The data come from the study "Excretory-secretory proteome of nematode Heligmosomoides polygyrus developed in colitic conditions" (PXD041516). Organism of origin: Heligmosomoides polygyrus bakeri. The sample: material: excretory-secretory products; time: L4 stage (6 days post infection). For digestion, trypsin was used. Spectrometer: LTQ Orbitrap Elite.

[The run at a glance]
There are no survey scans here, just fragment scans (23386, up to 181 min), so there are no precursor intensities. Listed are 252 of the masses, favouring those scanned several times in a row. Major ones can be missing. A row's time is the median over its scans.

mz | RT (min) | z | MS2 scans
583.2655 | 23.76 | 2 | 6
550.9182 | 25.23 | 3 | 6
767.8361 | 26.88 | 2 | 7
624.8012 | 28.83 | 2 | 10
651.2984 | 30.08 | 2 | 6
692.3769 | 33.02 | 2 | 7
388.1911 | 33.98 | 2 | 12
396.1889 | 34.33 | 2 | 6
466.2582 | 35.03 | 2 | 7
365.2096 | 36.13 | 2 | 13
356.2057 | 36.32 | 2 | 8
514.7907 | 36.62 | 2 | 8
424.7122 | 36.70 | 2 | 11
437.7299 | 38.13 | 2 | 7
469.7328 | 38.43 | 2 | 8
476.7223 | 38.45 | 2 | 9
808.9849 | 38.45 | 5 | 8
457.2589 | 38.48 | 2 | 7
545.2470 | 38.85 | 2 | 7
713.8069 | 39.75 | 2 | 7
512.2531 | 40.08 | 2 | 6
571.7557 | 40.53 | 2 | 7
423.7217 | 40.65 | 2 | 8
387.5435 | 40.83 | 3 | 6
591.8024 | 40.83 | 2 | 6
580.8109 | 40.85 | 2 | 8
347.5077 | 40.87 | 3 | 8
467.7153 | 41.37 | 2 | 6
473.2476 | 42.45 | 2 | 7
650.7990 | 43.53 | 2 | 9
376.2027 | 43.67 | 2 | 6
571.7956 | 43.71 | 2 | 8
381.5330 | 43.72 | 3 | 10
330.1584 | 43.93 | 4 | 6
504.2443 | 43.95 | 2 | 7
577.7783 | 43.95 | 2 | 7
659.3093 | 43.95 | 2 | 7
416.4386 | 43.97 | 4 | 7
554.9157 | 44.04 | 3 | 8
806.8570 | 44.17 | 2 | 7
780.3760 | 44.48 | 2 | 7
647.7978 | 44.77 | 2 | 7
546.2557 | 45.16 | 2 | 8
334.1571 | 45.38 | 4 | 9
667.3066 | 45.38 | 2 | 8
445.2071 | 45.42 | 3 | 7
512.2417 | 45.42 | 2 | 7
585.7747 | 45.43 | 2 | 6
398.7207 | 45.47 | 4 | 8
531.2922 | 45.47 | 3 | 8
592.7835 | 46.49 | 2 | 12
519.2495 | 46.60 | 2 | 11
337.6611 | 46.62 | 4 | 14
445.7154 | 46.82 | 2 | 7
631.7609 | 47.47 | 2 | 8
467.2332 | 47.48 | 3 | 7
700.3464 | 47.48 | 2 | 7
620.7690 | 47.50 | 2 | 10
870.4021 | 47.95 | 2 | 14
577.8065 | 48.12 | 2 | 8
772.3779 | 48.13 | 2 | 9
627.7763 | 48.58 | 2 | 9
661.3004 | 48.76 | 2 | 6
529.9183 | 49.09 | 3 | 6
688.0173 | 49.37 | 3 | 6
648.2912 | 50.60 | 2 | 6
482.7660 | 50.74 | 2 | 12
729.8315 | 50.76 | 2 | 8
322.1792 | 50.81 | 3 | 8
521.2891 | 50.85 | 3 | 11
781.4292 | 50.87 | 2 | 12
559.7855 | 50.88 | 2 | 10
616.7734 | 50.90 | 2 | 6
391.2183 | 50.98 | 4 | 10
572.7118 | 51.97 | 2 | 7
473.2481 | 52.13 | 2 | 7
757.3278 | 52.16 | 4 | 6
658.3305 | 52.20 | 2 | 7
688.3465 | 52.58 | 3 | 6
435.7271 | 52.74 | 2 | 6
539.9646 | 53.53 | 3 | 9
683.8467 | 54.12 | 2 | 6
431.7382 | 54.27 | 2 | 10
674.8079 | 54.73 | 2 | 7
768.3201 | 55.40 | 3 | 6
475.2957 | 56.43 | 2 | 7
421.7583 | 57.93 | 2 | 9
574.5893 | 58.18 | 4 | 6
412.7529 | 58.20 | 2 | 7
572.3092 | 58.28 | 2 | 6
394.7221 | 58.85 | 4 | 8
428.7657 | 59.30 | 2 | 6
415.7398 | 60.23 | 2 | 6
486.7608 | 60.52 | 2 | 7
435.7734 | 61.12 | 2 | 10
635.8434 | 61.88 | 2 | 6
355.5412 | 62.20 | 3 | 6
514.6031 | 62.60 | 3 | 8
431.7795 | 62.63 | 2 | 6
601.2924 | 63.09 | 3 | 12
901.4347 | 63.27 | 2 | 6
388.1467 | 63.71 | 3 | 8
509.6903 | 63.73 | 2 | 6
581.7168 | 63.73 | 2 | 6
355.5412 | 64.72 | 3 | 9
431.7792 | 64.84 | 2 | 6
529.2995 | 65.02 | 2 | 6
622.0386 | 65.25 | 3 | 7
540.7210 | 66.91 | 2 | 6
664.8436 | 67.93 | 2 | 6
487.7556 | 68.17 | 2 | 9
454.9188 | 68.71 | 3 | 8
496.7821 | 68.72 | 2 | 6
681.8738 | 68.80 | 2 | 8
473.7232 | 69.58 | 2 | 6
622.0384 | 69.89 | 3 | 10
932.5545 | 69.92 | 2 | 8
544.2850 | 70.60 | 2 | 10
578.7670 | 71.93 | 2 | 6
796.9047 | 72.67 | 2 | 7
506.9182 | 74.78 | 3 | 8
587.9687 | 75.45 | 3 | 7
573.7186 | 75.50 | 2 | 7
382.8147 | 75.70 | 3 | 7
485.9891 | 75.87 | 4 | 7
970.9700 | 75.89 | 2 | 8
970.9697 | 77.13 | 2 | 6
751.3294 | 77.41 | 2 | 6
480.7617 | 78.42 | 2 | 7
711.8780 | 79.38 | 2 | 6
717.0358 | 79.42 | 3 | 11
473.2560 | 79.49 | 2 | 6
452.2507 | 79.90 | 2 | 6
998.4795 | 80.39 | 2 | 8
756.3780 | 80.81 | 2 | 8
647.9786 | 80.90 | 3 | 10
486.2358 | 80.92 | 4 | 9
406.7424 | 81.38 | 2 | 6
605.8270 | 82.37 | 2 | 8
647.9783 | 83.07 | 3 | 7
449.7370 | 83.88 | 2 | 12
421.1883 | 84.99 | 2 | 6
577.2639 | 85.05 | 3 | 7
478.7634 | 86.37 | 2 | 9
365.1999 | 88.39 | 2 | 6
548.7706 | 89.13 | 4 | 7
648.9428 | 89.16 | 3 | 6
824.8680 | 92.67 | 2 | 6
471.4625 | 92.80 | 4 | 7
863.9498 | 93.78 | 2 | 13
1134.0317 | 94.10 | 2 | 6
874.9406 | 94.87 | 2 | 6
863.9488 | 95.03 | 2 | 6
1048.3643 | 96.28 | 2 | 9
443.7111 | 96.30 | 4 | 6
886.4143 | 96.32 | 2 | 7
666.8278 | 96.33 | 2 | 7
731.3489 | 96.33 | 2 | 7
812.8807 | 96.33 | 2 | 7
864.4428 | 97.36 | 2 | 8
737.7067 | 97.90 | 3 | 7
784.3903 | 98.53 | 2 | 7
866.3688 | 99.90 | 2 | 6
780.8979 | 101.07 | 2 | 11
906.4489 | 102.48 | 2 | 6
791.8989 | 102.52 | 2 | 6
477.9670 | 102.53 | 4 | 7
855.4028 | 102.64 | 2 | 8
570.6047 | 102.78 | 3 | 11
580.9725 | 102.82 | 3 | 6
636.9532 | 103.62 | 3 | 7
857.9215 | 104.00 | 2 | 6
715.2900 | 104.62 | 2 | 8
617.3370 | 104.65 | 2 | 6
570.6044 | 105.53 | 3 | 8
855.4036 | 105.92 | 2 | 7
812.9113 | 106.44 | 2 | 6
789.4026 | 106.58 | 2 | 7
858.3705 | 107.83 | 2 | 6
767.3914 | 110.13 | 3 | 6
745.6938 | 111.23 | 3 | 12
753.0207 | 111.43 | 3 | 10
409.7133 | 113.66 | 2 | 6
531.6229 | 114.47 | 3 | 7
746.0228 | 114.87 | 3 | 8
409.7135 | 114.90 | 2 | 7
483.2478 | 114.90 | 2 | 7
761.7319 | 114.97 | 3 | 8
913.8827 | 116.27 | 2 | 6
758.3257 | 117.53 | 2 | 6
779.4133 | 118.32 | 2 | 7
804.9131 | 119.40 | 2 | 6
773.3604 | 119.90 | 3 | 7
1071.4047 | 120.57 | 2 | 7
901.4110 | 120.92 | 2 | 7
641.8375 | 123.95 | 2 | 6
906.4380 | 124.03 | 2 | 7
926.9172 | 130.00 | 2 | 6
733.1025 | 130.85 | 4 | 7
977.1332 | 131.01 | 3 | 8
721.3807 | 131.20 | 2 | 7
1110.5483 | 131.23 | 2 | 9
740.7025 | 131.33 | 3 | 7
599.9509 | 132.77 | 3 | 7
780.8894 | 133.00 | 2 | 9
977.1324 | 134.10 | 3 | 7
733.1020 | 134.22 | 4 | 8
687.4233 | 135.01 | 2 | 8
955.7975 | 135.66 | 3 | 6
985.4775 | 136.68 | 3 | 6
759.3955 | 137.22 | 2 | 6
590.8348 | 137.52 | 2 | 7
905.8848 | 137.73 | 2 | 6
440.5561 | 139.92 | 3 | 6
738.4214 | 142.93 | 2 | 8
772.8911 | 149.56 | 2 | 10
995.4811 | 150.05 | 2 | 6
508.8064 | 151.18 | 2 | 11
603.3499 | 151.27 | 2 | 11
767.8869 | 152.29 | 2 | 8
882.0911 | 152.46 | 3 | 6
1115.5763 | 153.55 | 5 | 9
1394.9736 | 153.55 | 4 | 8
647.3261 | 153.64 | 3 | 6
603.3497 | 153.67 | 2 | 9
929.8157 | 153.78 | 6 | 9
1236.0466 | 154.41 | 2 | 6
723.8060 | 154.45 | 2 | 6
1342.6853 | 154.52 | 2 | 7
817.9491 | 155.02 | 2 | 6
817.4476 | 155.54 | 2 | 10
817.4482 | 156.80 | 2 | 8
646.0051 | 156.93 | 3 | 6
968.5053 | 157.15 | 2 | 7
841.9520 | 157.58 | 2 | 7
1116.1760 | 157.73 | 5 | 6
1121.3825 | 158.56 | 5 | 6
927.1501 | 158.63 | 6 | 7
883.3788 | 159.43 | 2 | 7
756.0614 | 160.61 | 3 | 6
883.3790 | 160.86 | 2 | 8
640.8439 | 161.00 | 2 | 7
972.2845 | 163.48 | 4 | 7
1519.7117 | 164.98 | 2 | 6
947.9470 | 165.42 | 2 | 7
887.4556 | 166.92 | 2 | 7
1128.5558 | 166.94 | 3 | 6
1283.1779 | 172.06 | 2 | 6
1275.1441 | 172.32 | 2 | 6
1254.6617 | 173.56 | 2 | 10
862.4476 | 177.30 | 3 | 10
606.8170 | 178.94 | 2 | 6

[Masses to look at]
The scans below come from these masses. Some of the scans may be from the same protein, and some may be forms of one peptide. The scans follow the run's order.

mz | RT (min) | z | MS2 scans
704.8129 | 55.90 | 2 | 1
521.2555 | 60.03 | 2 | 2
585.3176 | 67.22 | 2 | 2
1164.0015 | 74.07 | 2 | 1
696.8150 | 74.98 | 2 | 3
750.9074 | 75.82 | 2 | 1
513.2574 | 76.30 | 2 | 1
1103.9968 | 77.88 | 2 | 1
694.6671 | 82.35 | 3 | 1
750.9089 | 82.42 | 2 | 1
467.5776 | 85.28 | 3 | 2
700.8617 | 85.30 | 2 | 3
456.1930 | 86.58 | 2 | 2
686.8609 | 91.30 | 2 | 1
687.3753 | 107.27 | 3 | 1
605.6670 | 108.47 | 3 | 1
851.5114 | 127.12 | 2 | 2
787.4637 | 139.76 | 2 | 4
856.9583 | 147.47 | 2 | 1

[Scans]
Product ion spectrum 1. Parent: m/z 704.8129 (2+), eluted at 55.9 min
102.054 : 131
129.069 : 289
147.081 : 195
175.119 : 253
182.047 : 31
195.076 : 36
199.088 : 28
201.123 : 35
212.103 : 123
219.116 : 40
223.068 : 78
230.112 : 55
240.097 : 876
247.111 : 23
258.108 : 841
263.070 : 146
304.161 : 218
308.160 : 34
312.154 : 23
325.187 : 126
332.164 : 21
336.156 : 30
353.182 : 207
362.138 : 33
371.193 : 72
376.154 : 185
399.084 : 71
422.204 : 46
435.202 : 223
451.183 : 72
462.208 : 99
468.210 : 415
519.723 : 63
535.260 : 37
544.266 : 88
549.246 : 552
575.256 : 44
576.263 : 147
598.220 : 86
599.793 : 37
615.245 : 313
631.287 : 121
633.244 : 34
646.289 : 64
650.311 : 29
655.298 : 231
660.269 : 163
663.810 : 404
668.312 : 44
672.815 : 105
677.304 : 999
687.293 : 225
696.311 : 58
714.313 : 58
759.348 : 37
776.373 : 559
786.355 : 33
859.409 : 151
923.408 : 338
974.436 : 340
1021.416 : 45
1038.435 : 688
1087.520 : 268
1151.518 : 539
Proposed sequence: EQLDM(ox)VQNMER
P(correct): 99%
From: SGNH domain-containing protein (HPBE_LOCUS4398, A0A3P7WJ20)
Fragment assignments: 677.304 y5+ | 240.097 b2-H2O+ | 258.108 b2+ | 1038.435 y8+ | 776.373 y6+ | 549.246 y4+ | 1151.518 y9+ | 468.210 b4-H2O+ | 974.436 y8-CH4SO+ | 923.408 y7+ | 615.245 b5-H2O+ | 1087.520 y9-CH4SO+ | 175.119 y1+ | 435.202 y3+ | 304.161 y2+ | 353.182 b3-H2O+ | 376.154 internal-LDM(ox) | 859.409 y7-CH4SO+ | 576.263 y9++ | 263.070 internal-DM(ox) | 102.054 a1+ | 631.287 y10-H2O++ | 672.815 parent-CH4SO++ | 462.208 y7++ | 544.266 y9-CH4SO++ | 371.193 b3+ | 519.723 y8++ | 714.313 b6-H2O+ | 230.112 a2+ | 1021.416 y8-NH3+ | 219.116 internal-M(ox)V-CO | 759.348 y6-NH3+ | 362.138 internal-DM(ox)V | 247.111 internal-M(ox)V

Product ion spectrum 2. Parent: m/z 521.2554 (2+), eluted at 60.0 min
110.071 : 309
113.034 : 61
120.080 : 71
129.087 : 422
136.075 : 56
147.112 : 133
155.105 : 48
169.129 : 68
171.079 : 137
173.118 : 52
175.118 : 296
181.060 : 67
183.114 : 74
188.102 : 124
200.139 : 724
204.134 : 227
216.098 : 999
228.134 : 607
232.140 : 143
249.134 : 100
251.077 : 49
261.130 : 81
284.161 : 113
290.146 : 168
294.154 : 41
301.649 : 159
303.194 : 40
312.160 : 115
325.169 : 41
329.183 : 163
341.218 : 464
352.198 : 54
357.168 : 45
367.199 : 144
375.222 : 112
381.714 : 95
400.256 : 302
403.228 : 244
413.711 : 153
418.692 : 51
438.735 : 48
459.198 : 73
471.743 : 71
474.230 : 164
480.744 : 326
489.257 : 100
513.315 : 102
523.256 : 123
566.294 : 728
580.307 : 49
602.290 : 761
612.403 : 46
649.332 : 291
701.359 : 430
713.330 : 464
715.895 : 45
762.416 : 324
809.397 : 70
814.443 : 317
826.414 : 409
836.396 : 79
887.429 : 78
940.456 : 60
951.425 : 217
Proposed sequence: TNLM(ox)YLDR
P(correct): 99%
From: SGNH domain-containing protein (HPBE_LOCUS4398, A0A3P7WJ20)
Fragment assignments: 216.098 b2+ | 566.294 y4+ | 713.330 y5+ | 826.414 y6+ | 762.416 y6-CH4SO+ | 175.118 y1+ | 649.332 y5-CH4SO+ | 403.228 y3+ | 290.146 y2+ | 329.183 b3+ | 413.711 y6++ | 188.102 a2+ | 489.257 parent-CH4SO++ | 381.714 y6-CH4SO++ | 940.456 y7+ | 136.075 imm Y | 357.168 y5++ | 325.169 y5-CH4SO++

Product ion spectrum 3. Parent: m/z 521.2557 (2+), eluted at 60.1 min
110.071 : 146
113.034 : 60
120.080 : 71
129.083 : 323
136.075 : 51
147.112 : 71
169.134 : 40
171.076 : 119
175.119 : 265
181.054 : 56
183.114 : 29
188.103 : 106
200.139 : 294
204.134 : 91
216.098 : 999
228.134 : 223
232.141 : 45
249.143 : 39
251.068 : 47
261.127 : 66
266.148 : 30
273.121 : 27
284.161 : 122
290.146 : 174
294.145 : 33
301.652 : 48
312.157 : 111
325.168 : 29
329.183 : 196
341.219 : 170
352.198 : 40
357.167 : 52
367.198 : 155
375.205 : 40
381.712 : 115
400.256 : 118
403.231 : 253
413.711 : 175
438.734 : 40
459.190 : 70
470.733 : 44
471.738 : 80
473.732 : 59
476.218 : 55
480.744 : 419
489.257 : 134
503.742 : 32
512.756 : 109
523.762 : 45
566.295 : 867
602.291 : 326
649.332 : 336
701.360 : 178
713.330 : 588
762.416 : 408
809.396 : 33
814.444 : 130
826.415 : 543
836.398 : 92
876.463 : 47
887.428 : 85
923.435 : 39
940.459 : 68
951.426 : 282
Same precursor as scan 2 and at about the same time. The peaks in common include that scan's y2+, y3+, y4+, y5+, y5++, y6+, y6++ and y7+.
Proposed sequence: TNLM(ox)YLDR
P(correct): 99%
From: SGNH domain-containing protein (HPBE_LOCUS4398, A0A3P7WJ20)
Fragment assignments: 216.098 b2+ | 566.295 y4+ | 713.330 y5+ | 826.415 y6+ | 762.416 y6-CH4SO+ | 649.332 y5-CH4SO+ | 200.139 internal-NL-CO | 175.119 y1+ | 403.231 y3+ | 228.134 internal-NL | 329.183 b3+ | 413.711 y6++ | 290.146 y2+ | 489.257 parent-CH4SO++ | 381.712 y6-CH4SO++ | 312.157 b3-NH3+ | 188.103 a2+ | 459.190 b4-NH3+ | 940.459 y7+ | 261.127 internal-LM(ox) | 476.218 b4+ | 357.167 y5++ | 136.075 imm Y | 876.463 y7-CH4SO+ | 470.733 y7++ | 438.734 y7-CH4SO++ | 923.435 y7-NH3+ | 325.168 y5-CH4SO++ | 273.121 y2-NH3+

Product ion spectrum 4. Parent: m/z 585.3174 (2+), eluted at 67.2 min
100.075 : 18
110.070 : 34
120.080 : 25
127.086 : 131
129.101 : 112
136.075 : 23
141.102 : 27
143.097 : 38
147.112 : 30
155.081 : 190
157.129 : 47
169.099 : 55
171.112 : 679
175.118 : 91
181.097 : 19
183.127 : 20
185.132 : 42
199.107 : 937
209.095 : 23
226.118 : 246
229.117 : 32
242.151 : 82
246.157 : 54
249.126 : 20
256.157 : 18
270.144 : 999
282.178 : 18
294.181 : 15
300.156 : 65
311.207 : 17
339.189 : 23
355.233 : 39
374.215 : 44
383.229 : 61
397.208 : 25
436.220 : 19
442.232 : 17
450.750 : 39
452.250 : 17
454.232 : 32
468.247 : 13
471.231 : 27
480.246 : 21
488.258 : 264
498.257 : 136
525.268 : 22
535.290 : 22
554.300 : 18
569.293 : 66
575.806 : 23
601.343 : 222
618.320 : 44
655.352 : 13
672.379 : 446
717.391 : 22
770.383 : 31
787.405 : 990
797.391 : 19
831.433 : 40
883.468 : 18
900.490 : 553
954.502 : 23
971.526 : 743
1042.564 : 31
Proposed sequence: TPALGGSGGPSLR
P(correct): 80%
From: AC_N domain-containing protein (HPBE_LOCUS16827, A0A3P8BBH7), if the peptide is right
Fragment assignments: 270.144 b3+ | 787.405 y9+ | 199.107 b2+ | 971.526 y11+ | 171.112 a2+ | 900.490 y10+ | 155.081 internal-GP | 127.086 internal-GP-CO | 175.118 y1+ | 242.151 a3+ | 383.229 b4+ | 169.099 internal-PA | 450.750 y10++ | 355.233 a4+ | 770.383 y9-NH3+ | 141.102 internal-PA-CO | 954.502 y11-NH3+ | 181.097 b2-H2O+ | 883.468 y10-NH3+ | 442.232 y10-NH3++ | 655.352 y7-H2O+

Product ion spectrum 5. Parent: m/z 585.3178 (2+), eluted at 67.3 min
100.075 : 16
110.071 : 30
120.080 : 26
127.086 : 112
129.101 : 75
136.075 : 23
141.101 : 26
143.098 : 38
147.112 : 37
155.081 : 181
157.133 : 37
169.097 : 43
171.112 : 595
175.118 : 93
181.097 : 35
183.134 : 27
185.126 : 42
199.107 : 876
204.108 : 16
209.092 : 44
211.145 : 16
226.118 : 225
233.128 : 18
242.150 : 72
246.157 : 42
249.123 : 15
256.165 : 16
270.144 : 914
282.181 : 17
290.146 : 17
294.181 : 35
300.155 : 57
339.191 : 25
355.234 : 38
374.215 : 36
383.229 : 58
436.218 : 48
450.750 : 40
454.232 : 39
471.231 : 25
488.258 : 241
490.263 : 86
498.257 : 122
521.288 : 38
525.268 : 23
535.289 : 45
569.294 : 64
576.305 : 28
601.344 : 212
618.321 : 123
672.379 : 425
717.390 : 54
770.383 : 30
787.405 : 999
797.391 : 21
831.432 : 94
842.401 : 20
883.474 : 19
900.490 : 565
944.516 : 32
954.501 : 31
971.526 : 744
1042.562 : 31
Proposed sequence: TPALGGSGGPSLR
P(correct): 75%
From: AC_N domain-containing protein (HPBE_LOCUS16827, A0A3P8BBH7), if the peptide is right
Fragment assignments: 787.405 y9+ | 270.144 b3+ | 199.107 b2+ | 971.526 y11+ | 171.112 a2+ | 900.490 y10+ | 155.081 internal-GP | 127.086 internal-GP-CO | 175.118 y1+ | 242.150 a3+ | 383.229 b4+ | 169.097 internal-PA | 450.750 y10++ | 355.234 a4+ | 181.097 b2-H2O+ | 954.501 y11-NH3+ | 770.383 y9-NH3+ | 141.101 internal-PA-CO | 282.181 internal-PAL

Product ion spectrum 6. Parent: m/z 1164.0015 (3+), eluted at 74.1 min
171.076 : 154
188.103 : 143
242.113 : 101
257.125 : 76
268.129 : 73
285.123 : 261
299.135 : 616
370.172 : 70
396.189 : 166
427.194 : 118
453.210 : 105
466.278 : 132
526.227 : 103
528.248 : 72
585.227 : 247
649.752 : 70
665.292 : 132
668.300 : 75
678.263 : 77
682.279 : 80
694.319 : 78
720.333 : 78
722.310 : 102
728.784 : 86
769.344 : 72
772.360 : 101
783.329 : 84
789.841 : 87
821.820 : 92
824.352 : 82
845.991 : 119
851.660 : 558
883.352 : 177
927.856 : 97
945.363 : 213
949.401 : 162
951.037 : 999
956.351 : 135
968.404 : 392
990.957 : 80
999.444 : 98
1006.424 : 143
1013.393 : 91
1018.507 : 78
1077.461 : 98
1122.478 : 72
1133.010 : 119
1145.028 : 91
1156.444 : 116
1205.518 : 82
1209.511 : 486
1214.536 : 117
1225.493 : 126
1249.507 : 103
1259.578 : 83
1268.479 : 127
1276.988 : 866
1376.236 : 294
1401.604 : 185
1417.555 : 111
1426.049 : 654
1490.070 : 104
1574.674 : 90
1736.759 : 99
Proposed sequence: unidentified

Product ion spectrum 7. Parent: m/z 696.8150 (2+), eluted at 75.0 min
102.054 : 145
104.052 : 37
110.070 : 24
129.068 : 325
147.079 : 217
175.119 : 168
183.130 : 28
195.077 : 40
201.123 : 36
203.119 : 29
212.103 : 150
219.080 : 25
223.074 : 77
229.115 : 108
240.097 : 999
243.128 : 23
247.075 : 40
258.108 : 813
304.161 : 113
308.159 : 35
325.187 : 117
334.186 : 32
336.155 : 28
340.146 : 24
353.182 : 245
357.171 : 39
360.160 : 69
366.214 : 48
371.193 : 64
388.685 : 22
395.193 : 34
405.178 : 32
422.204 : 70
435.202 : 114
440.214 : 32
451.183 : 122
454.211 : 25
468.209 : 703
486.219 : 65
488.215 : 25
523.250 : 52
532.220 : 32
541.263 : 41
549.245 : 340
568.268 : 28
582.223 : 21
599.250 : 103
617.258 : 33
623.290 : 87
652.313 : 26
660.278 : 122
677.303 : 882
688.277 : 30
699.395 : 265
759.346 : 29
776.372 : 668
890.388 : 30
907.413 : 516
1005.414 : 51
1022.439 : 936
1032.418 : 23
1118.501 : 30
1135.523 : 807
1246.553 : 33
Against scan 1, the neutral mass is about 16.00 Da lighter. The peaks in common include that scan's b2+, b3+, y1+, y2+, y3+, y4+, y5+ and y6+. Moved by the same mass, divided by the ion's charge: scan 1's y7+ to 907.413, y7++ to 454.211, y8+ to 1022.439, y9+ to 1135.523, y9++ to 568.268.
Proposed sequence: EQLDMVQNMER
P(correct): 99%
From: SGNH domain-containing protein (HPBE_LOCUS4398, A0A3P7WJ20)
Fragment assignments: 240.097 b2-H2O+ | 1022.439 y8+ | 677.303 y5+ | 258.108 b2+ | 1135.523 y9+ | 468.209 b4-H2O+ | 776.372 y6+ | 907.413 y7+ | 549.245 y4+ | 353.182 b3-H2O+ | 175.119 y1+ | 102.054 a1+ | 660.278 y5-NH3+ | 435.202 y3+ | 304.161 y2+ | 599.250 b5-H2O+ | 623.290 y10-H2O++ | 360.160 internal-LDM | 486.219 b4+ | 371.193 b3+ | 1005.414 y8-NH3+ | 247.075 internal-DM | 104.052 imm M | 617.258 b5+ | 1246.553 y10-NH3+ | 532.220 y4-NH3+ | 890.388 y7-NH3+ | 1118.501 y9-NH3+ | 759.346 y6-NH3+ | 568.268 y9++ | 219.080 internal-DM-CO | 454.211 y7++ | 488.215 internal-QLDM | 388.685 y6++

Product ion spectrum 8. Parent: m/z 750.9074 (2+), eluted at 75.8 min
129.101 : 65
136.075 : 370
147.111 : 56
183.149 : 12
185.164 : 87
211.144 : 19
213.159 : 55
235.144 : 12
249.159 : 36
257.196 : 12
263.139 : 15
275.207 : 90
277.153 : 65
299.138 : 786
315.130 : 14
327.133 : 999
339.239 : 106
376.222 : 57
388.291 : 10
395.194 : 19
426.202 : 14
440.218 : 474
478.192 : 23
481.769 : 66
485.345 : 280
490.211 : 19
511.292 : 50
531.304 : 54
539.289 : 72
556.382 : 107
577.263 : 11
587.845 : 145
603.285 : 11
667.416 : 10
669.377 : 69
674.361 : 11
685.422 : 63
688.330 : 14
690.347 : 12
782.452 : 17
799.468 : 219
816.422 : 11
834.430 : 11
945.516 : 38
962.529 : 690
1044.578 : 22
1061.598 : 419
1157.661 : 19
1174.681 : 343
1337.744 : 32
Proposed sequence: YYLVYNEAPIKK
P(correct): 99%
From: SGNH domain-containing protein (HPBE_LOCUS4398, A0A3P7WJ20)
Fragment assignments: 327.133 b2+ | 299.138 a2+ | 962.529 y8+ | 440.218 b3+ | 1061.598 y9+ | 136.075 imm Y | 1174.681 y10+ | 485.345 y4+ | 799.468 y7+ | 587.845 y10++ | 556.382 y5+ | 339.239 internal-PIK | 275.207 y2+ | 185.164 internal-LV-CO | 539.289 b4+ | 669.377 y11++ | 481.769 y8++ | 277.153 internal-YL | 129.101 y1-H2O+ | 685.422 y6+ | 376.222 internal-YLV | 147.111 y1+ | 213.159 internal-LV | 531.304 y9++ | 511.292 a4+ | 249.159 internal-YL-CO | 1337.744 y11+ | 478.192 internal-YNEA | 1044.578 y9-NH3+ | 211.144 internal-PI | 1157.661 y10-NH3+ | 263.139 internal-VY | 315.130 internal-NEA | 257.196 y2-H2O+ | 235.144 internal-VY-CO | 183.149 internal-PI-CO | 388.291 y3+ | 667.416 y6-H2O+

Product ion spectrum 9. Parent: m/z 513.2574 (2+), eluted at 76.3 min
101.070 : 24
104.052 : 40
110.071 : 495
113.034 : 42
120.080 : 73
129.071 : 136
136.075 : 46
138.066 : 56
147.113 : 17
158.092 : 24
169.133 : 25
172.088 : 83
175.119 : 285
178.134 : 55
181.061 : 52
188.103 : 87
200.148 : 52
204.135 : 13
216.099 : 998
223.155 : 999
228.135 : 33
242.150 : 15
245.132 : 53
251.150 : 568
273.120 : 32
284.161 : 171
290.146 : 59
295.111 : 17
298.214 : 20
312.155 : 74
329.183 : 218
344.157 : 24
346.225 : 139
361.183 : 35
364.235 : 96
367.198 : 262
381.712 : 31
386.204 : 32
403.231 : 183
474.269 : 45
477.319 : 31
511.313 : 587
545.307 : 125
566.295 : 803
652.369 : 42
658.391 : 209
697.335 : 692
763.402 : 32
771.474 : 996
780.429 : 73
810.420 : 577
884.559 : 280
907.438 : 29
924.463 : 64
Against scan 2, the neutral mass is about 16.00 Da lighter. Recurring here: scan 2's b2+, b3+, y1+, y2+, y3+ and y4+. Moved by the same mass: scan 2's y5+ to 697.335, y6+ to 810.420, y7+ to 924.463.
Proposed sequence: TNLMYLDR
P(correct): 99%
From: SGNH domain-containing protein (HPBE_LOCUS4398, A0A3P7WJ20)
Fragment assignments: 216.099 b2+ | 566.295 y4+ | 697.335 y5+ | 810.420 y6+ | 175.119 y1+ | 329.183 b3+ | 403.231 y3+ | 188.103 a2+ | 312.155 b3-NH3+ | 924.463 y7+ | 290.146 y2+ | 245.132 internal-LM | 136.075 imm Y | 104.052 imm M | 228.135 internal-NL | 273.120 y2-NH3+ | 386.204 y3-NH3+ | 907.438 y7-NH3+ | 158.092 y1-NH3+ | 295.111 internal-MY

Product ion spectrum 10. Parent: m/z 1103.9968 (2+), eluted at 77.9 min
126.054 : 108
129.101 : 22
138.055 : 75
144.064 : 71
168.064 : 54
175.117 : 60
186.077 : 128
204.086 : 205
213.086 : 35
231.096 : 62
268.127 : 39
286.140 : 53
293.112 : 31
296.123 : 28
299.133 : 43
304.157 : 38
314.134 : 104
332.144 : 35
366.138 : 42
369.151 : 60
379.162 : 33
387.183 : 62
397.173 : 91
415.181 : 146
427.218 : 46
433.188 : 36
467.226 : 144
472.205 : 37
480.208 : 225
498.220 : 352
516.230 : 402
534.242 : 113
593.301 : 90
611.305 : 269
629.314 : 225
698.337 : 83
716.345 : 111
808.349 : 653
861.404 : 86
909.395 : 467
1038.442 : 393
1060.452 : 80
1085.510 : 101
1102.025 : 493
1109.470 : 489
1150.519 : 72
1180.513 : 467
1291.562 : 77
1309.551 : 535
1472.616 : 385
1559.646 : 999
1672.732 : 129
Proposed sequence: ETTTTISYEAAETPEDYER via the M+1 peak
P(correct): 90%
From: Microtubule-associated protein (HPBE_LOCUS18874, A0A183GA58)
Fragment assignments: 1559.646 y13+ | 808.349 y6+ | 1309.551 y11+ | 1109.470 y9+ | 909.395 y7+ | 1180.513 y10+ | 516.230 b5-H2O+ | 1038.442 y8+ | 1472.616 y12+ | 629.314 b6-H2O+ | 415.181 b4-H2O+ | 467.226 y3+ | 1672.732 y14+ | 534.242 b5+ | 716.345 b7-H2O+ | 314.134 b3-H2O+ | 1291.562 y11-H2O+ | 1150.519 b11-H2O+ | 231.096 b2+ | 175.117 y1+ | 304.157 y2+ | 433.188 b4+ | 213.086 b2-H2O+ | 332.144 b3+ | 293.112 internal-YE

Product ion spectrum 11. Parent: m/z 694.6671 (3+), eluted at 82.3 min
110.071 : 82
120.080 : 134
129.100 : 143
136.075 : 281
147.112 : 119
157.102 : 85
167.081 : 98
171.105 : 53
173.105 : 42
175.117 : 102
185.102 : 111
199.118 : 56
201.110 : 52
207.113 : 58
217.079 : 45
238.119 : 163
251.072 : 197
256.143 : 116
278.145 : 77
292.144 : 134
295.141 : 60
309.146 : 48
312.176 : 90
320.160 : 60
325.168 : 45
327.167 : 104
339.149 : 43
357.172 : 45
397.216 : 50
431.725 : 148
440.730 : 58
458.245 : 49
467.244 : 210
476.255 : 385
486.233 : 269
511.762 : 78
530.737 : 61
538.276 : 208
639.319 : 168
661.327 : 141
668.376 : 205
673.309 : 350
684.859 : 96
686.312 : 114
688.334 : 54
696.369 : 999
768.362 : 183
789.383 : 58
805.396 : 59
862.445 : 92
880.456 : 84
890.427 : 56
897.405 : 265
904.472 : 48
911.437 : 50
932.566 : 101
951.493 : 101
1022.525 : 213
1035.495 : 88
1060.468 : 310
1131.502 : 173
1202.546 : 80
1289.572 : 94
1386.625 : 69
Proposed sequence: REEAPLPSAAYEEYPTMK
P(correct): 99%
From: Microtubule-associated protein (HPBE_LOCUS18874, A0A183GA58)
Fragment assignments: 696.369 b6+ | 476.255 y4+ | 1060.468 y8+ | 136.075 imm Y | 486.233 b4+ | 897.405 y7+ | 1022.525 b10+ | 467.244 b9-H2O++ | 668.376 a6+ | 768.362 y6+ | 1131.502 y9+ | 639.319 y5+ | 431.725 b8-H2O++ | 292.144 b5++ | 147.112 y1+ | 327.167 internal-PSAA | 951.493 b9+ | 1289.572 y11+ | 862.445 b8-H2O+ | 880.456 b8+ | 1202.546 y10+ | 511.762 b10++ | 1386.625 y12+ | 530.737 y8++ | 320.160 y5++ | 440.730 b8++ | 397.216 b7++ | 458.245 y4-H2O+

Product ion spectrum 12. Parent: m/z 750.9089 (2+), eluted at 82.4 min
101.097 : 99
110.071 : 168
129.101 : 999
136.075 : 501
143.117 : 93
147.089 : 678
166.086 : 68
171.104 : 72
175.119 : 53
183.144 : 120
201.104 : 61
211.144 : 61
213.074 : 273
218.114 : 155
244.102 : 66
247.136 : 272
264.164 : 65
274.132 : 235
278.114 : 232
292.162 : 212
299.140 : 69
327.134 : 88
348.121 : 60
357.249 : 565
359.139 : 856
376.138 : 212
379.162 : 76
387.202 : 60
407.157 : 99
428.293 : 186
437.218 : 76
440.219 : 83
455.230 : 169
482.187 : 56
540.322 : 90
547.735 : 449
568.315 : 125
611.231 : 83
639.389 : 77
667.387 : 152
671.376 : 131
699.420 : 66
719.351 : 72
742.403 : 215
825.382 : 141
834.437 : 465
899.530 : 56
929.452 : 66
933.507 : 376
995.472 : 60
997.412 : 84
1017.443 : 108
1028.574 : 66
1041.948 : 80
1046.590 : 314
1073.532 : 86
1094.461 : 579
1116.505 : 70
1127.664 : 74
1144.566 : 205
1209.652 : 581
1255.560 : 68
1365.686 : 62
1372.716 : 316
Proposed sequence: KYYLVYNEAPIK
P(correct): 99%
From: SGNH domain-containing protein (HPBE_LOCUS4398, A0A3P7WJ20)
Fragment assignments: 129.101 y1-H2O+ | 1209.652 y10+ | 357.249 y3+ | 136.075 imm Y | 834.437 y7+ | 933.507 y8+ | 1372.716 y11+ | 1046.590 y9+ | 742.403 parent-NH3++ | 1144.566 b9+ | 428.293 y4+ | 455.230 b3+ | 667.387 b5+ | 671.376 y6+ | 568.315 b4+ | 407.157 internal-YNE | 540.322 a4+ | 1073.532 b8+ | 440.219 internal-YYL | 639.389 a5+ | 437.218 b3-H2O+ | 1028.574 y9-H2O+

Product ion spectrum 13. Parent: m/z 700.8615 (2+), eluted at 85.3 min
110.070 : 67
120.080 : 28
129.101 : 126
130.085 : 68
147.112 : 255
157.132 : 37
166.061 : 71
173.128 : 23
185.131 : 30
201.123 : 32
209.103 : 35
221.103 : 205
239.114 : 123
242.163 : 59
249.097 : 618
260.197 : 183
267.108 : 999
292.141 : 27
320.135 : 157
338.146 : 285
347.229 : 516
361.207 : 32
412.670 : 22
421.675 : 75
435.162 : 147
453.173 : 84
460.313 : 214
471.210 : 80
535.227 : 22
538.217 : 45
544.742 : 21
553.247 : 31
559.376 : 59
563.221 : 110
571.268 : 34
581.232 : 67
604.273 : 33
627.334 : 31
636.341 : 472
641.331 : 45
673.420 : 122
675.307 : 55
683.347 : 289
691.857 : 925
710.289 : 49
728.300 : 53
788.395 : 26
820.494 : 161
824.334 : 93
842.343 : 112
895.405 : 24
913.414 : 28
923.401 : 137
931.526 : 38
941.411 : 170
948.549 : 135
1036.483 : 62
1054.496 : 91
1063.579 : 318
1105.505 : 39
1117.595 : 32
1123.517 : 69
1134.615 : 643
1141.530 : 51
Proposed sequence: EHADQFNVISLK
P(correct): 99%
From: SGNH domain-containing protein (HPBE_LOCUS4398, A0A3P7WJ20)
Fragment assignments: 267.108 b2+ | 691.857 parent-H2O++ | 1134.615 y10+ | 249.097 b2-H2O+ | 347.229 y3+ | 636.341 y11++ | 1063.579 y9+ | 338.146 b3+ | 147.112 y1+ | 460.313 y4+ | 260.197 y2+ | 941.411 b8+ | 820.494 y7+ | 320.135 b3-H2O+ | 435.162 b4-H2O+ | 923.401 b8-H2O+ | 948.549 y8+ | 129.101 y1-H2O+ | 239.114 a2+ | 673.420 y6+ | 842.343 b7+ | 563.221 b5-H2O+ | 824.334 b7-H2O+ | 1054.496 b9+ | 453.173 b4+ | 471.210 b8++ | 421.675 b7++ | 1123.517 b10-H2O+ | 130.085 y1-NH3+ | 110.070 imm H | 581.232 b5+ | 1036.483 b9-H2O+ | 559.376 y5+ | 728.300 b6+ | 1141.530 b10+ | 710.289 b6-H2O+ | 931.526 y8-NH3+ | 209.103 internal-HA | 571.268 b10++ | 201.123 internal-IS | 1117.595 y10-NH3+ | 627.334 y11-H2O++ | 120.080 imm F | 913.414 a8+ | 173.128 internal-IS-CO | 412.670 b7-H2O++

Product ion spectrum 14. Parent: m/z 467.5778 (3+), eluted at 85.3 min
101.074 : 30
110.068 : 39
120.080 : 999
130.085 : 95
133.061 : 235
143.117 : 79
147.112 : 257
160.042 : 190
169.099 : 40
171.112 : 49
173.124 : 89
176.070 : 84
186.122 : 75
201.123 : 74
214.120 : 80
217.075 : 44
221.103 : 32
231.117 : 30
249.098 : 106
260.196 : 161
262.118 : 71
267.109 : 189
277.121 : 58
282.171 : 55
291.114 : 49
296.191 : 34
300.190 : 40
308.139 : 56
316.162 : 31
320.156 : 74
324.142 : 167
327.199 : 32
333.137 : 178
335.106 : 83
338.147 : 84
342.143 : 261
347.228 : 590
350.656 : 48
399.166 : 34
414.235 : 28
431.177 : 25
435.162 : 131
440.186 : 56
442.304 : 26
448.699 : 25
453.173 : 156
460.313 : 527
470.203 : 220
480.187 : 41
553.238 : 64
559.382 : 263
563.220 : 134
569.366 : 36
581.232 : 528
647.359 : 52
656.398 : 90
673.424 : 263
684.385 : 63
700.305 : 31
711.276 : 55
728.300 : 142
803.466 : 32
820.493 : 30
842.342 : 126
The same neutral mass as scan 13, at another charge and at about the same time. Recurring here: scan 13's b7+, y1+, y2+, y3+, y4+, y5+, y6+ and y7+.
Proposed sequence: EHADQFNVISLK
P(correct): 99%
From: SGNH domain-containing protein (HPBE_LOCUS4398, A0A3P7WJ20)
Fragment assignments: 120.080 imm F | 347.228 y3+ | 581.232 b5+ | 460.313 y4+ | 673.424 y6+ | 559.382 y5+ | 147.112 y1+ | 267.109 b2+ | 260.196 y2+ | 453.173 b4+ | 728.300 b6+ | 563.220 b5-H2O+ | 435.162 b4-H2O+ | 842.342 b7+ | 249.098 b2-H2O+ | 130.085 y1-NH3+ | 656.398 y6-NH3+ | 338.147 b3+ | 214.120 internal-NV | 186.122 internal-NV-CO | 201.123 internal-IS | 262.118 internal-FN | 553.238 a5+ | 711.276 b6-NH3+ | 300.190 internal-VIS | 803.466 y7-NH3+ | 700.305 a6+ | 820.493 y7+ | 414.235 internal-NVIS | 442.304 y4-H2O+

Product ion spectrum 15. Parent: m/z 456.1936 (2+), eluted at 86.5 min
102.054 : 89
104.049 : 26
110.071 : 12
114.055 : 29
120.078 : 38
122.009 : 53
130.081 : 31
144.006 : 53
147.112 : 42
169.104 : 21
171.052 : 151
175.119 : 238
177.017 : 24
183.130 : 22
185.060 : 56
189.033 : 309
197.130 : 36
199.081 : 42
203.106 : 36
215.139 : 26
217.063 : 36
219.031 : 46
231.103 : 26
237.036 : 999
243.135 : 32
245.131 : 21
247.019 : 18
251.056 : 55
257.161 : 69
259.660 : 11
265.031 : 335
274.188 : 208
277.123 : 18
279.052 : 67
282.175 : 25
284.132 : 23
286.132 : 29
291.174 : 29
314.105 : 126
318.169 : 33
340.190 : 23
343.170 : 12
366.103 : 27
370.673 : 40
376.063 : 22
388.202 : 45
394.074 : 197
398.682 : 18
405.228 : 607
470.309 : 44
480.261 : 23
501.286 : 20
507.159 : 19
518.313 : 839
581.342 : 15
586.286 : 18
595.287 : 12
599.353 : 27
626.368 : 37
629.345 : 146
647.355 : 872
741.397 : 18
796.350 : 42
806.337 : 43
Proposed sequence: DC(mmts)ELMVR
P(correct): 99%
From: SGNH domain-containing protein (HPBE_LOCUS4398, A0A3P7WJ20)
Fragment assignments: 237.036 a2+ | 647.355 y5+ | 518.313 y4+ | 405.228 y3+ | 265.031 b2+ | 175.119 y1+ | 274.188 y2+ | 394.074 b3+ | 629.345 y5-H2O+ | 102.054 imm E | 257.161 y2-NH3+ | 388.202 y3-NH3+ | 796.350 y6+ | 243.135 internal-EL | 215.139 internal-EL-CO | 376.063 b3-H2O+ | 245.131 internal-LM | 501.286 y4-NH3+ | 507.159 b4+ | 398.682 y6++ | 247.019 b2-H2O+ | 259.660 y4++

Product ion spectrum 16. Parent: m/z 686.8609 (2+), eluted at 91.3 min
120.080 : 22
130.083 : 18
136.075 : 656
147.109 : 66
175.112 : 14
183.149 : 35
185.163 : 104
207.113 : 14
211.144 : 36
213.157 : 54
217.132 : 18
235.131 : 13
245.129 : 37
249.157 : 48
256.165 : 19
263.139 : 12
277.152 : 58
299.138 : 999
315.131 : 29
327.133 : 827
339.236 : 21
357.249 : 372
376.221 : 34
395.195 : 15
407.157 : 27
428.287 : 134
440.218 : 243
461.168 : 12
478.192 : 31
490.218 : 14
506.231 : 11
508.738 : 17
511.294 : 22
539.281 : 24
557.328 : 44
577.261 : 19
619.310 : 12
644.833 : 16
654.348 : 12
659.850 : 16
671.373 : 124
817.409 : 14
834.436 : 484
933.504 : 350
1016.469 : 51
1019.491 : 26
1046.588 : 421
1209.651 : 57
Compared with scan 8, this peptide measures about 128.09 Da lighter. Recurring here: that scan's b2+, b3+ and b4+. Moved by the same mass: scan 8's y4+ to 357.249 (y3+ here), y5+ to 428.287 (y4+ here), y6+ to 557.328 (y5+ here), y7+ to 671.373 (y6+ here), y8+ to 834.436 (y7+ here).
Proposed sequence: YYLVYNEAPIK
P(correct): 99%
From: SGNH domain-containing protein (HPBE_LOCUS4398, A0A3P7WJ20)
Fragment assignments: 299.138 a2+ | 327.133 b2+ | 136.075 imm Y | 834.436 y7+ | 1046.588 y9+ | 357.249 y3+ | 933.504 y8+ | 440.218 b3+ | 428.287 y4+ | 671.373 y6+ | 277.152 internal-YL | 1209.651 y10+ | 1016.469 b8+ | 249.157 internal-YL-CO | 557.328 y5+ | 211.144 internal-PI | 183.149 internal-PI-CO | 376.221 internal-YLV | 478.192 internal-YNEA | 315.131 internal-NEA | 407.157 internal-YNE | 539.281 b4+ | 511.294 a4+ | 339.236 y3-H2O+ | 817.409 y7-NH3+ | 263.139 internal-VY | 654.348 y6-NH3+

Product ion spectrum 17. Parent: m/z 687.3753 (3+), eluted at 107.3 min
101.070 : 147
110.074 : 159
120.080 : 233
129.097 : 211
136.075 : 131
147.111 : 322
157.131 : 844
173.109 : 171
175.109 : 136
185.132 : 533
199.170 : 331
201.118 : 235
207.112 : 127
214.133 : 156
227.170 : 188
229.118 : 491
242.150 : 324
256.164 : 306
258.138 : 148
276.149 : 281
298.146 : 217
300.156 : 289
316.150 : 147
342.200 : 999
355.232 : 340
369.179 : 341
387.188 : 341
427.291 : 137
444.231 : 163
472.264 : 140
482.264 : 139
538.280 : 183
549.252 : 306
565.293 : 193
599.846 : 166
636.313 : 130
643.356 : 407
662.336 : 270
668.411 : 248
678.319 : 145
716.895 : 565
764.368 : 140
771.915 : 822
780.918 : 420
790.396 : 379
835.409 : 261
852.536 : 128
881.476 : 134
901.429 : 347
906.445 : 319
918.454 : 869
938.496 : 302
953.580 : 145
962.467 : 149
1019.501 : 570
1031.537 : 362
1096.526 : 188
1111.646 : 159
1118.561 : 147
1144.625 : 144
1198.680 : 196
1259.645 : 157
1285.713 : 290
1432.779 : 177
Proposed sequence: ALDSIQFSSGTTAIHSALLK
P(correct): 99%
From: VWFA domain-containing protein (HPBE_LOCUS12140, A0A183FV49)
Fragment assignments: 157.131 a2+ | 771.915 y15-H2O++ | 716.895 y14++ | 185.132 b2+ | 229.118 internal-LD | 780.918 y15++ | 643.356 y13++ | 369.179 b4-H2O+ | 387.188 b4+ | 242.150 internal-IQ | 147.111 y1+ | 938.496 y18++ | 1285.713 y13+ | 300.156 b3+ | 835.409 b17-H2O++ | 668.411 y6+ | 120.080 imm F | 1198.680 y12+ | 1432.779 y14+ | 599.846 y12++ | 110.074 imm H | 1111.646 y11+ | 101.070 imm Q | 316.150 internal-LDS | 953.580 y9+ | 482.264 b5-H2O+ | 427.291 y4-NH3+ | 852.536 y8+

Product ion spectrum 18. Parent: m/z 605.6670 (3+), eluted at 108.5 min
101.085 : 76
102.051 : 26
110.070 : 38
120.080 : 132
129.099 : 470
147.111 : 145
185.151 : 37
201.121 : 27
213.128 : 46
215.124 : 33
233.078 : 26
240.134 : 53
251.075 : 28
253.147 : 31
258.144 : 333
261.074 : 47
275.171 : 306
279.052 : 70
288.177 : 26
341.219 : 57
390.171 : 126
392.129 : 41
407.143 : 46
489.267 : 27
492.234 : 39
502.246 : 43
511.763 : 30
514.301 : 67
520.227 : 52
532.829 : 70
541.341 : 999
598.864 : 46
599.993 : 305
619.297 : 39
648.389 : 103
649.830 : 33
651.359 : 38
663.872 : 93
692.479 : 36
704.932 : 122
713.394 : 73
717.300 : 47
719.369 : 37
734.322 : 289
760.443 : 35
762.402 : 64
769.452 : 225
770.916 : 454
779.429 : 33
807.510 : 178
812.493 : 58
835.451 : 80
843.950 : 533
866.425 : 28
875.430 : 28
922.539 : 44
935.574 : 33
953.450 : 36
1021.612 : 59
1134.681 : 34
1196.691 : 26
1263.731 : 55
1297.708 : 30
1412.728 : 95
Proposed sequence: KC(mmts)EIVDIRPLLVDQK
P(correct): 99%
From: SGNH domain-containing protein (HPBE_LOCUS4398, A0A3P7WJ20)
Fragment assignments: 541.341 y9++ | 843.950 y14++ | 770.916 b13++ | 258.144 y2-NH3+ | 275.171 y2+ | 599.993 parent-NH3+++ | 734.322 b6+ | 769.452 y13++ | 147.111 y1+ | 704.932 y12++ | 648.389 y11++ | 663.872 b11++ | 532.829 y9-NH3++ | 762.402 b13-NH3++ | 812.493 y7+ | 520.227 b4+ | 261.074 b2-NH3+ | 717.300 b6-NH3+ | 407.143 b3+ | 392.129 internal-C(mmts)EI | 492.234 a4+ | 619.297 b5+ | 760.443 y13-H2O++ | 489.267 y4+ | 1196.691 y10+

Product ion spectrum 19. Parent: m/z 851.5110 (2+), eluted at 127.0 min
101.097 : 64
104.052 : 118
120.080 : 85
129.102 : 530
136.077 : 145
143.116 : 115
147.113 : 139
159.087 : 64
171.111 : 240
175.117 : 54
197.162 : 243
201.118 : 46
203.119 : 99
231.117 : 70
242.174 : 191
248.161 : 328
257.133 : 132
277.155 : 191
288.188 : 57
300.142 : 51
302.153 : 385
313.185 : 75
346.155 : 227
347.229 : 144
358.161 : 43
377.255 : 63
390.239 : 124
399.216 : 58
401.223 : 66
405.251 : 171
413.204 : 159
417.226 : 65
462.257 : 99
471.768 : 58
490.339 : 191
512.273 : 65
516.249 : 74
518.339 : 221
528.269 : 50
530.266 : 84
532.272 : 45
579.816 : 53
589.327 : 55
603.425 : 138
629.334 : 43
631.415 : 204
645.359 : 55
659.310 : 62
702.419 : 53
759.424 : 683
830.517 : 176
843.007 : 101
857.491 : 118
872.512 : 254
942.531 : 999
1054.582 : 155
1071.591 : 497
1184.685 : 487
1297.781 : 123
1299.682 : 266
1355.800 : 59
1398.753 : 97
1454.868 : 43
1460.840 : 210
Proposed sequence: KIYILQALPSLDVTK
P(correct): 99%
From: SGNH domain-containing protein (HPBE_LOCUS4398, A0A3P7WJ20)
Fragment assignments: 759.424 y7+ | 129.102 y1-H2O+ | 1071.591 y10+ | 1184.685 y11+ | 248.161 y2+ | 872.512 y8+ | 518.339 b4+ | 1460.840 y13+ | 631.415 b5+ | 277.155 internal-IY | 490.339 a4+ | 830.517 b7+ | 405.251 b3+ | 413.204 internal-PSLD | 1054.582 y10-NH3+ | 136.077 imm Y | 347.229 y3+ | 147.113 y1+ | 603.425 a5+ | 390.239 internal-IYI | 1297.781 y12+ | 843.007 parent-NH3++ | 462.257 y4+ | 512.273 internal-PSLDV | 377.255 a3+ | 1355.800 b12+ | 1454.868 b13+

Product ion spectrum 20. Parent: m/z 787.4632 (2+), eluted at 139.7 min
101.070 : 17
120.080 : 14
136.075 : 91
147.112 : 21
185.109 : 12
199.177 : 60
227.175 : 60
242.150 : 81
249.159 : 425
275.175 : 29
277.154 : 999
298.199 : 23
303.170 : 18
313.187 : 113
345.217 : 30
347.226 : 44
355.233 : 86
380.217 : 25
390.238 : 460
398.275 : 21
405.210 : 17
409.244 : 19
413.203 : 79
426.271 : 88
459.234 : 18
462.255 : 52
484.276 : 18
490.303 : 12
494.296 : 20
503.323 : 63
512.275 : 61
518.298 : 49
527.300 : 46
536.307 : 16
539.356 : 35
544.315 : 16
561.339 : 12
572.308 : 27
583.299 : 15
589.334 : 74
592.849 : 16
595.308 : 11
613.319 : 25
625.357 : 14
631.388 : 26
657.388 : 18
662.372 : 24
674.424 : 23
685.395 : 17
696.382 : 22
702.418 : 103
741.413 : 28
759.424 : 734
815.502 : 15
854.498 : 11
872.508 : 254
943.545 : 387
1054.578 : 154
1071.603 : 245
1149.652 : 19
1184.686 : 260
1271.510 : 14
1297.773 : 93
Against scan 19, the neutral mass is about 128.10 Da lighter. The peaks in common include that scan's y1+, y3+, y4+, y7+, y8+, y10+, y11+ and y12+. Shifted by that mass: scan 19's b3+ to 277.154 (b2+ here), b4+ to 390.238 (b3+ here), b5+ to 503.323 (b4+ here), b7+ to 702.418 (b6+ here).
Proposed sequence: IYILQALPSLDVTK
P(correct): 99%
From: SGNH domain-containing protein (HPBE_LOCUS4398, A0A3P7WJ20)
Fragment assignments: 277.154 b2+ | 759.424 y7+ | 390.238 b3+ | 249.159 a2+ | 943.545 y9+ | 1184.686 y11+ | 872.508 y8+ | 1071.603 y10+ | 1054.578 y10-NH3+ | 313.187 internal-LQA | 702.418 b6+ | 1297.773 y12+ | 136.075 imm Y | 426.271 internal-ILQA | 355.233 internal-ILQ | 242.150 internal-LQ | 413.203 internal-PSLD | 503.323 b4+ | 512.275 internal-PSLDV | 227.175 internal-IL | 462.255 y4+ | 518.298 internal-YILQ | 527.300 y10-H2O++ | 347.226 y3+ | 741.413 y7-H2O+ | 613.319 internal-PSLDVT | 380.217 y7++ | 662.372 y6+ | 674.424 a6+ | 147.112 y1+ | 685.395 b6-NH3+ | 101.070 imm Q | 536.307 y10++ | 592.849 y11++ | 815.502 b7+ | 854.498 y8-H2O+

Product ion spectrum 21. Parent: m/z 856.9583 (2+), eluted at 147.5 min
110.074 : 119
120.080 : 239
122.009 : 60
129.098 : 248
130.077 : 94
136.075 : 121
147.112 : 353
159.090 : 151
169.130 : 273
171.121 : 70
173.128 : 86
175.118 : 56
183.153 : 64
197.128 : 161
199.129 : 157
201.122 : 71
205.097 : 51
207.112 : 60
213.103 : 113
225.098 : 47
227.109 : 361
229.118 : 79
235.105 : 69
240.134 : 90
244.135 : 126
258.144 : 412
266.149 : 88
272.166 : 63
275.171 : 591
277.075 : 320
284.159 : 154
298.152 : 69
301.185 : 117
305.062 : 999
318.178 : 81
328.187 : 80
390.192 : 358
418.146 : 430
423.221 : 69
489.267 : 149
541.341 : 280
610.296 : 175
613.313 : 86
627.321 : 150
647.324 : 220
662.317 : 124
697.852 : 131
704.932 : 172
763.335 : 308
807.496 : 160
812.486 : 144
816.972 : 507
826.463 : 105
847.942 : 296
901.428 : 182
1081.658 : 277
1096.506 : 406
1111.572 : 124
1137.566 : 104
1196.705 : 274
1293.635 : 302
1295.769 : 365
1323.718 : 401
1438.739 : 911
Relative to scan 18, the neutral mass is about 102.08 Da lighter. Shared peaks include that scan's y1+, y2+, y4+, y7+, y9++, y10+ and y12++. Moved by the same mass: scan 18's b3+ to 305.062 (b2+ here), b4+ to 418.146 (b3+ here).
Proposed sequence: (+26)-C(mmts)EIVDIRPLLVDQK
P(correct): 85%
From: SGNH domain-containing protein (HPBE_LOCUS4398, A0A3P7WJ20)
Fragment assignments: 305.062 b2+ | 1438.739 b12+ | 275.171 y2+ | 418.146 b3+ | 258.144 y2-NH3+ | 1323.718 b11+ | 1295.769 y11+ | 390.192 y3+ | 147.112 y1+ | 847.942 parent-H2O++ | 541.341 y9++ | 1081.658 y9+ | 1196.705 y10+ | 901.428 b7+ | 704.932 y12++ | 489.267 y4+ | 812.486 y7+ | 1111.572 b9+ | 328.187 internal-IVD | 229.118 internal-DI | 201.122 internal-DI-CO

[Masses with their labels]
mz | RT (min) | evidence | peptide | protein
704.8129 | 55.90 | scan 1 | EQLDM(ox)VQNMER | SGNH domain-containing protein (A0A3P7WJ20)
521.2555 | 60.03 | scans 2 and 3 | TNLM(ox)YLDR | SGNH domain-containing protein (A0A3P7WJ20)
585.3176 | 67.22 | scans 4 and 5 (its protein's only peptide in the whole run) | TPALGGSGGPSLR (uncertain) | AC_N domain-containing protein (A0A3P8BBH7), if the peptide is right (rests on one peptide)
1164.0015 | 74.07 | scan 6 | unknown | -
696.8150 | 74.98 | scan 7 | EQLDMVQNMER | SGNH domain-containing protein (A0A3P7WJ20)
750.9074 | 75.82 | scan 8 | YYLVYNEAPIKK | SGNH domain-containing protein (A0A3P7WJ20)
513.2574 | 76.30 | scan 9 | TNLMYLDR | SGNH domain-containing protein (A0A3P7WJ20)
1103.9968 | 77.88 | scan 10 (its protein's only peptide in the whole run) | ETTTTISYEAAETPEDYER via the M+1 peak | Microtubule-associated protein (A0A183GA58) (rests on one peptide)
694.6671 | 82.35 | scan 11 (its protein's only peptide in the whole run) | REEAPLPSAAYEEYPTMK | Microtubule-associated protein (A0A183GA58) (rests on one peptide)
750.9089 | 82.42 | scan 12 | KYYLVYNEAPIK | SGNH domain-containing protein (A0A3P7WJ20)
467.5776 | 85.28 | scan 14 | EHADQFNVISLK | SGNH domain-containing protein (A0A3P7WJ20)
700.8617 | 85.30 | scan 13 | EHADQFNVISLK | SGNH domain-containing protein (A0A3P7WJ20)
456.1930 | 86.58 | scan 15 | DC(mmts)ELMVR | SGNH domain-containing protein (A0A3P7WJ20)
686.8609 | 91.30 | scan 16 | YYLVYNEAPIK | SGNH domain-containing protein (A0A3P7WJ20)
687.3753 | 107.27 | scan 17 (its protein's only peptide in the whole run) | ALDSIQFSSGTTAIHSALLK | VWFA domain-containing protein (A0A183FV49) (rests on one peptide)
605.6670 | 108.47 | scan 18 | KC(mmts)EIVDIRPLLVDQK | SGNH domain-containing protein (A0A3P7WJ20)
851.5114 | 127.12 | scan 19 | KIYILQALPSLDVTK | SGNH domain-containing protein (A0A3P7WJ20)
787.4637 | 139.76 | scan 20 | IYILQALPSLDVTK | SGNH domain-containing protein (A0A3P7WJ20)
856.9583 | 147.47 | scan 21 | (+26)-C(mmts)EIVDIRPLLVDQK | SGNH domain-containing protein (A0A3P7WJ20)

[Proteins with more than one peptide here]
- Scans 1, 2, 3, 7, 8, 9, 12, 13, 14, 15, 16, 18, 19, 20 and 21: 11 peptides of SGNH domain-containing protein (HPBE_LOCUS4398, A0A3P7WJ20). These scans cover residues 129-147, 199-209, 213-239, 265-279 and 289-296 of its 324 residues.
- Scans 10 and 11: 2 peptides of Microtubule-associated protein (HPBE_LOCUS18874, A0A183GA58). These scans cover residues 3-21 and 30-47 of its 1602 residues.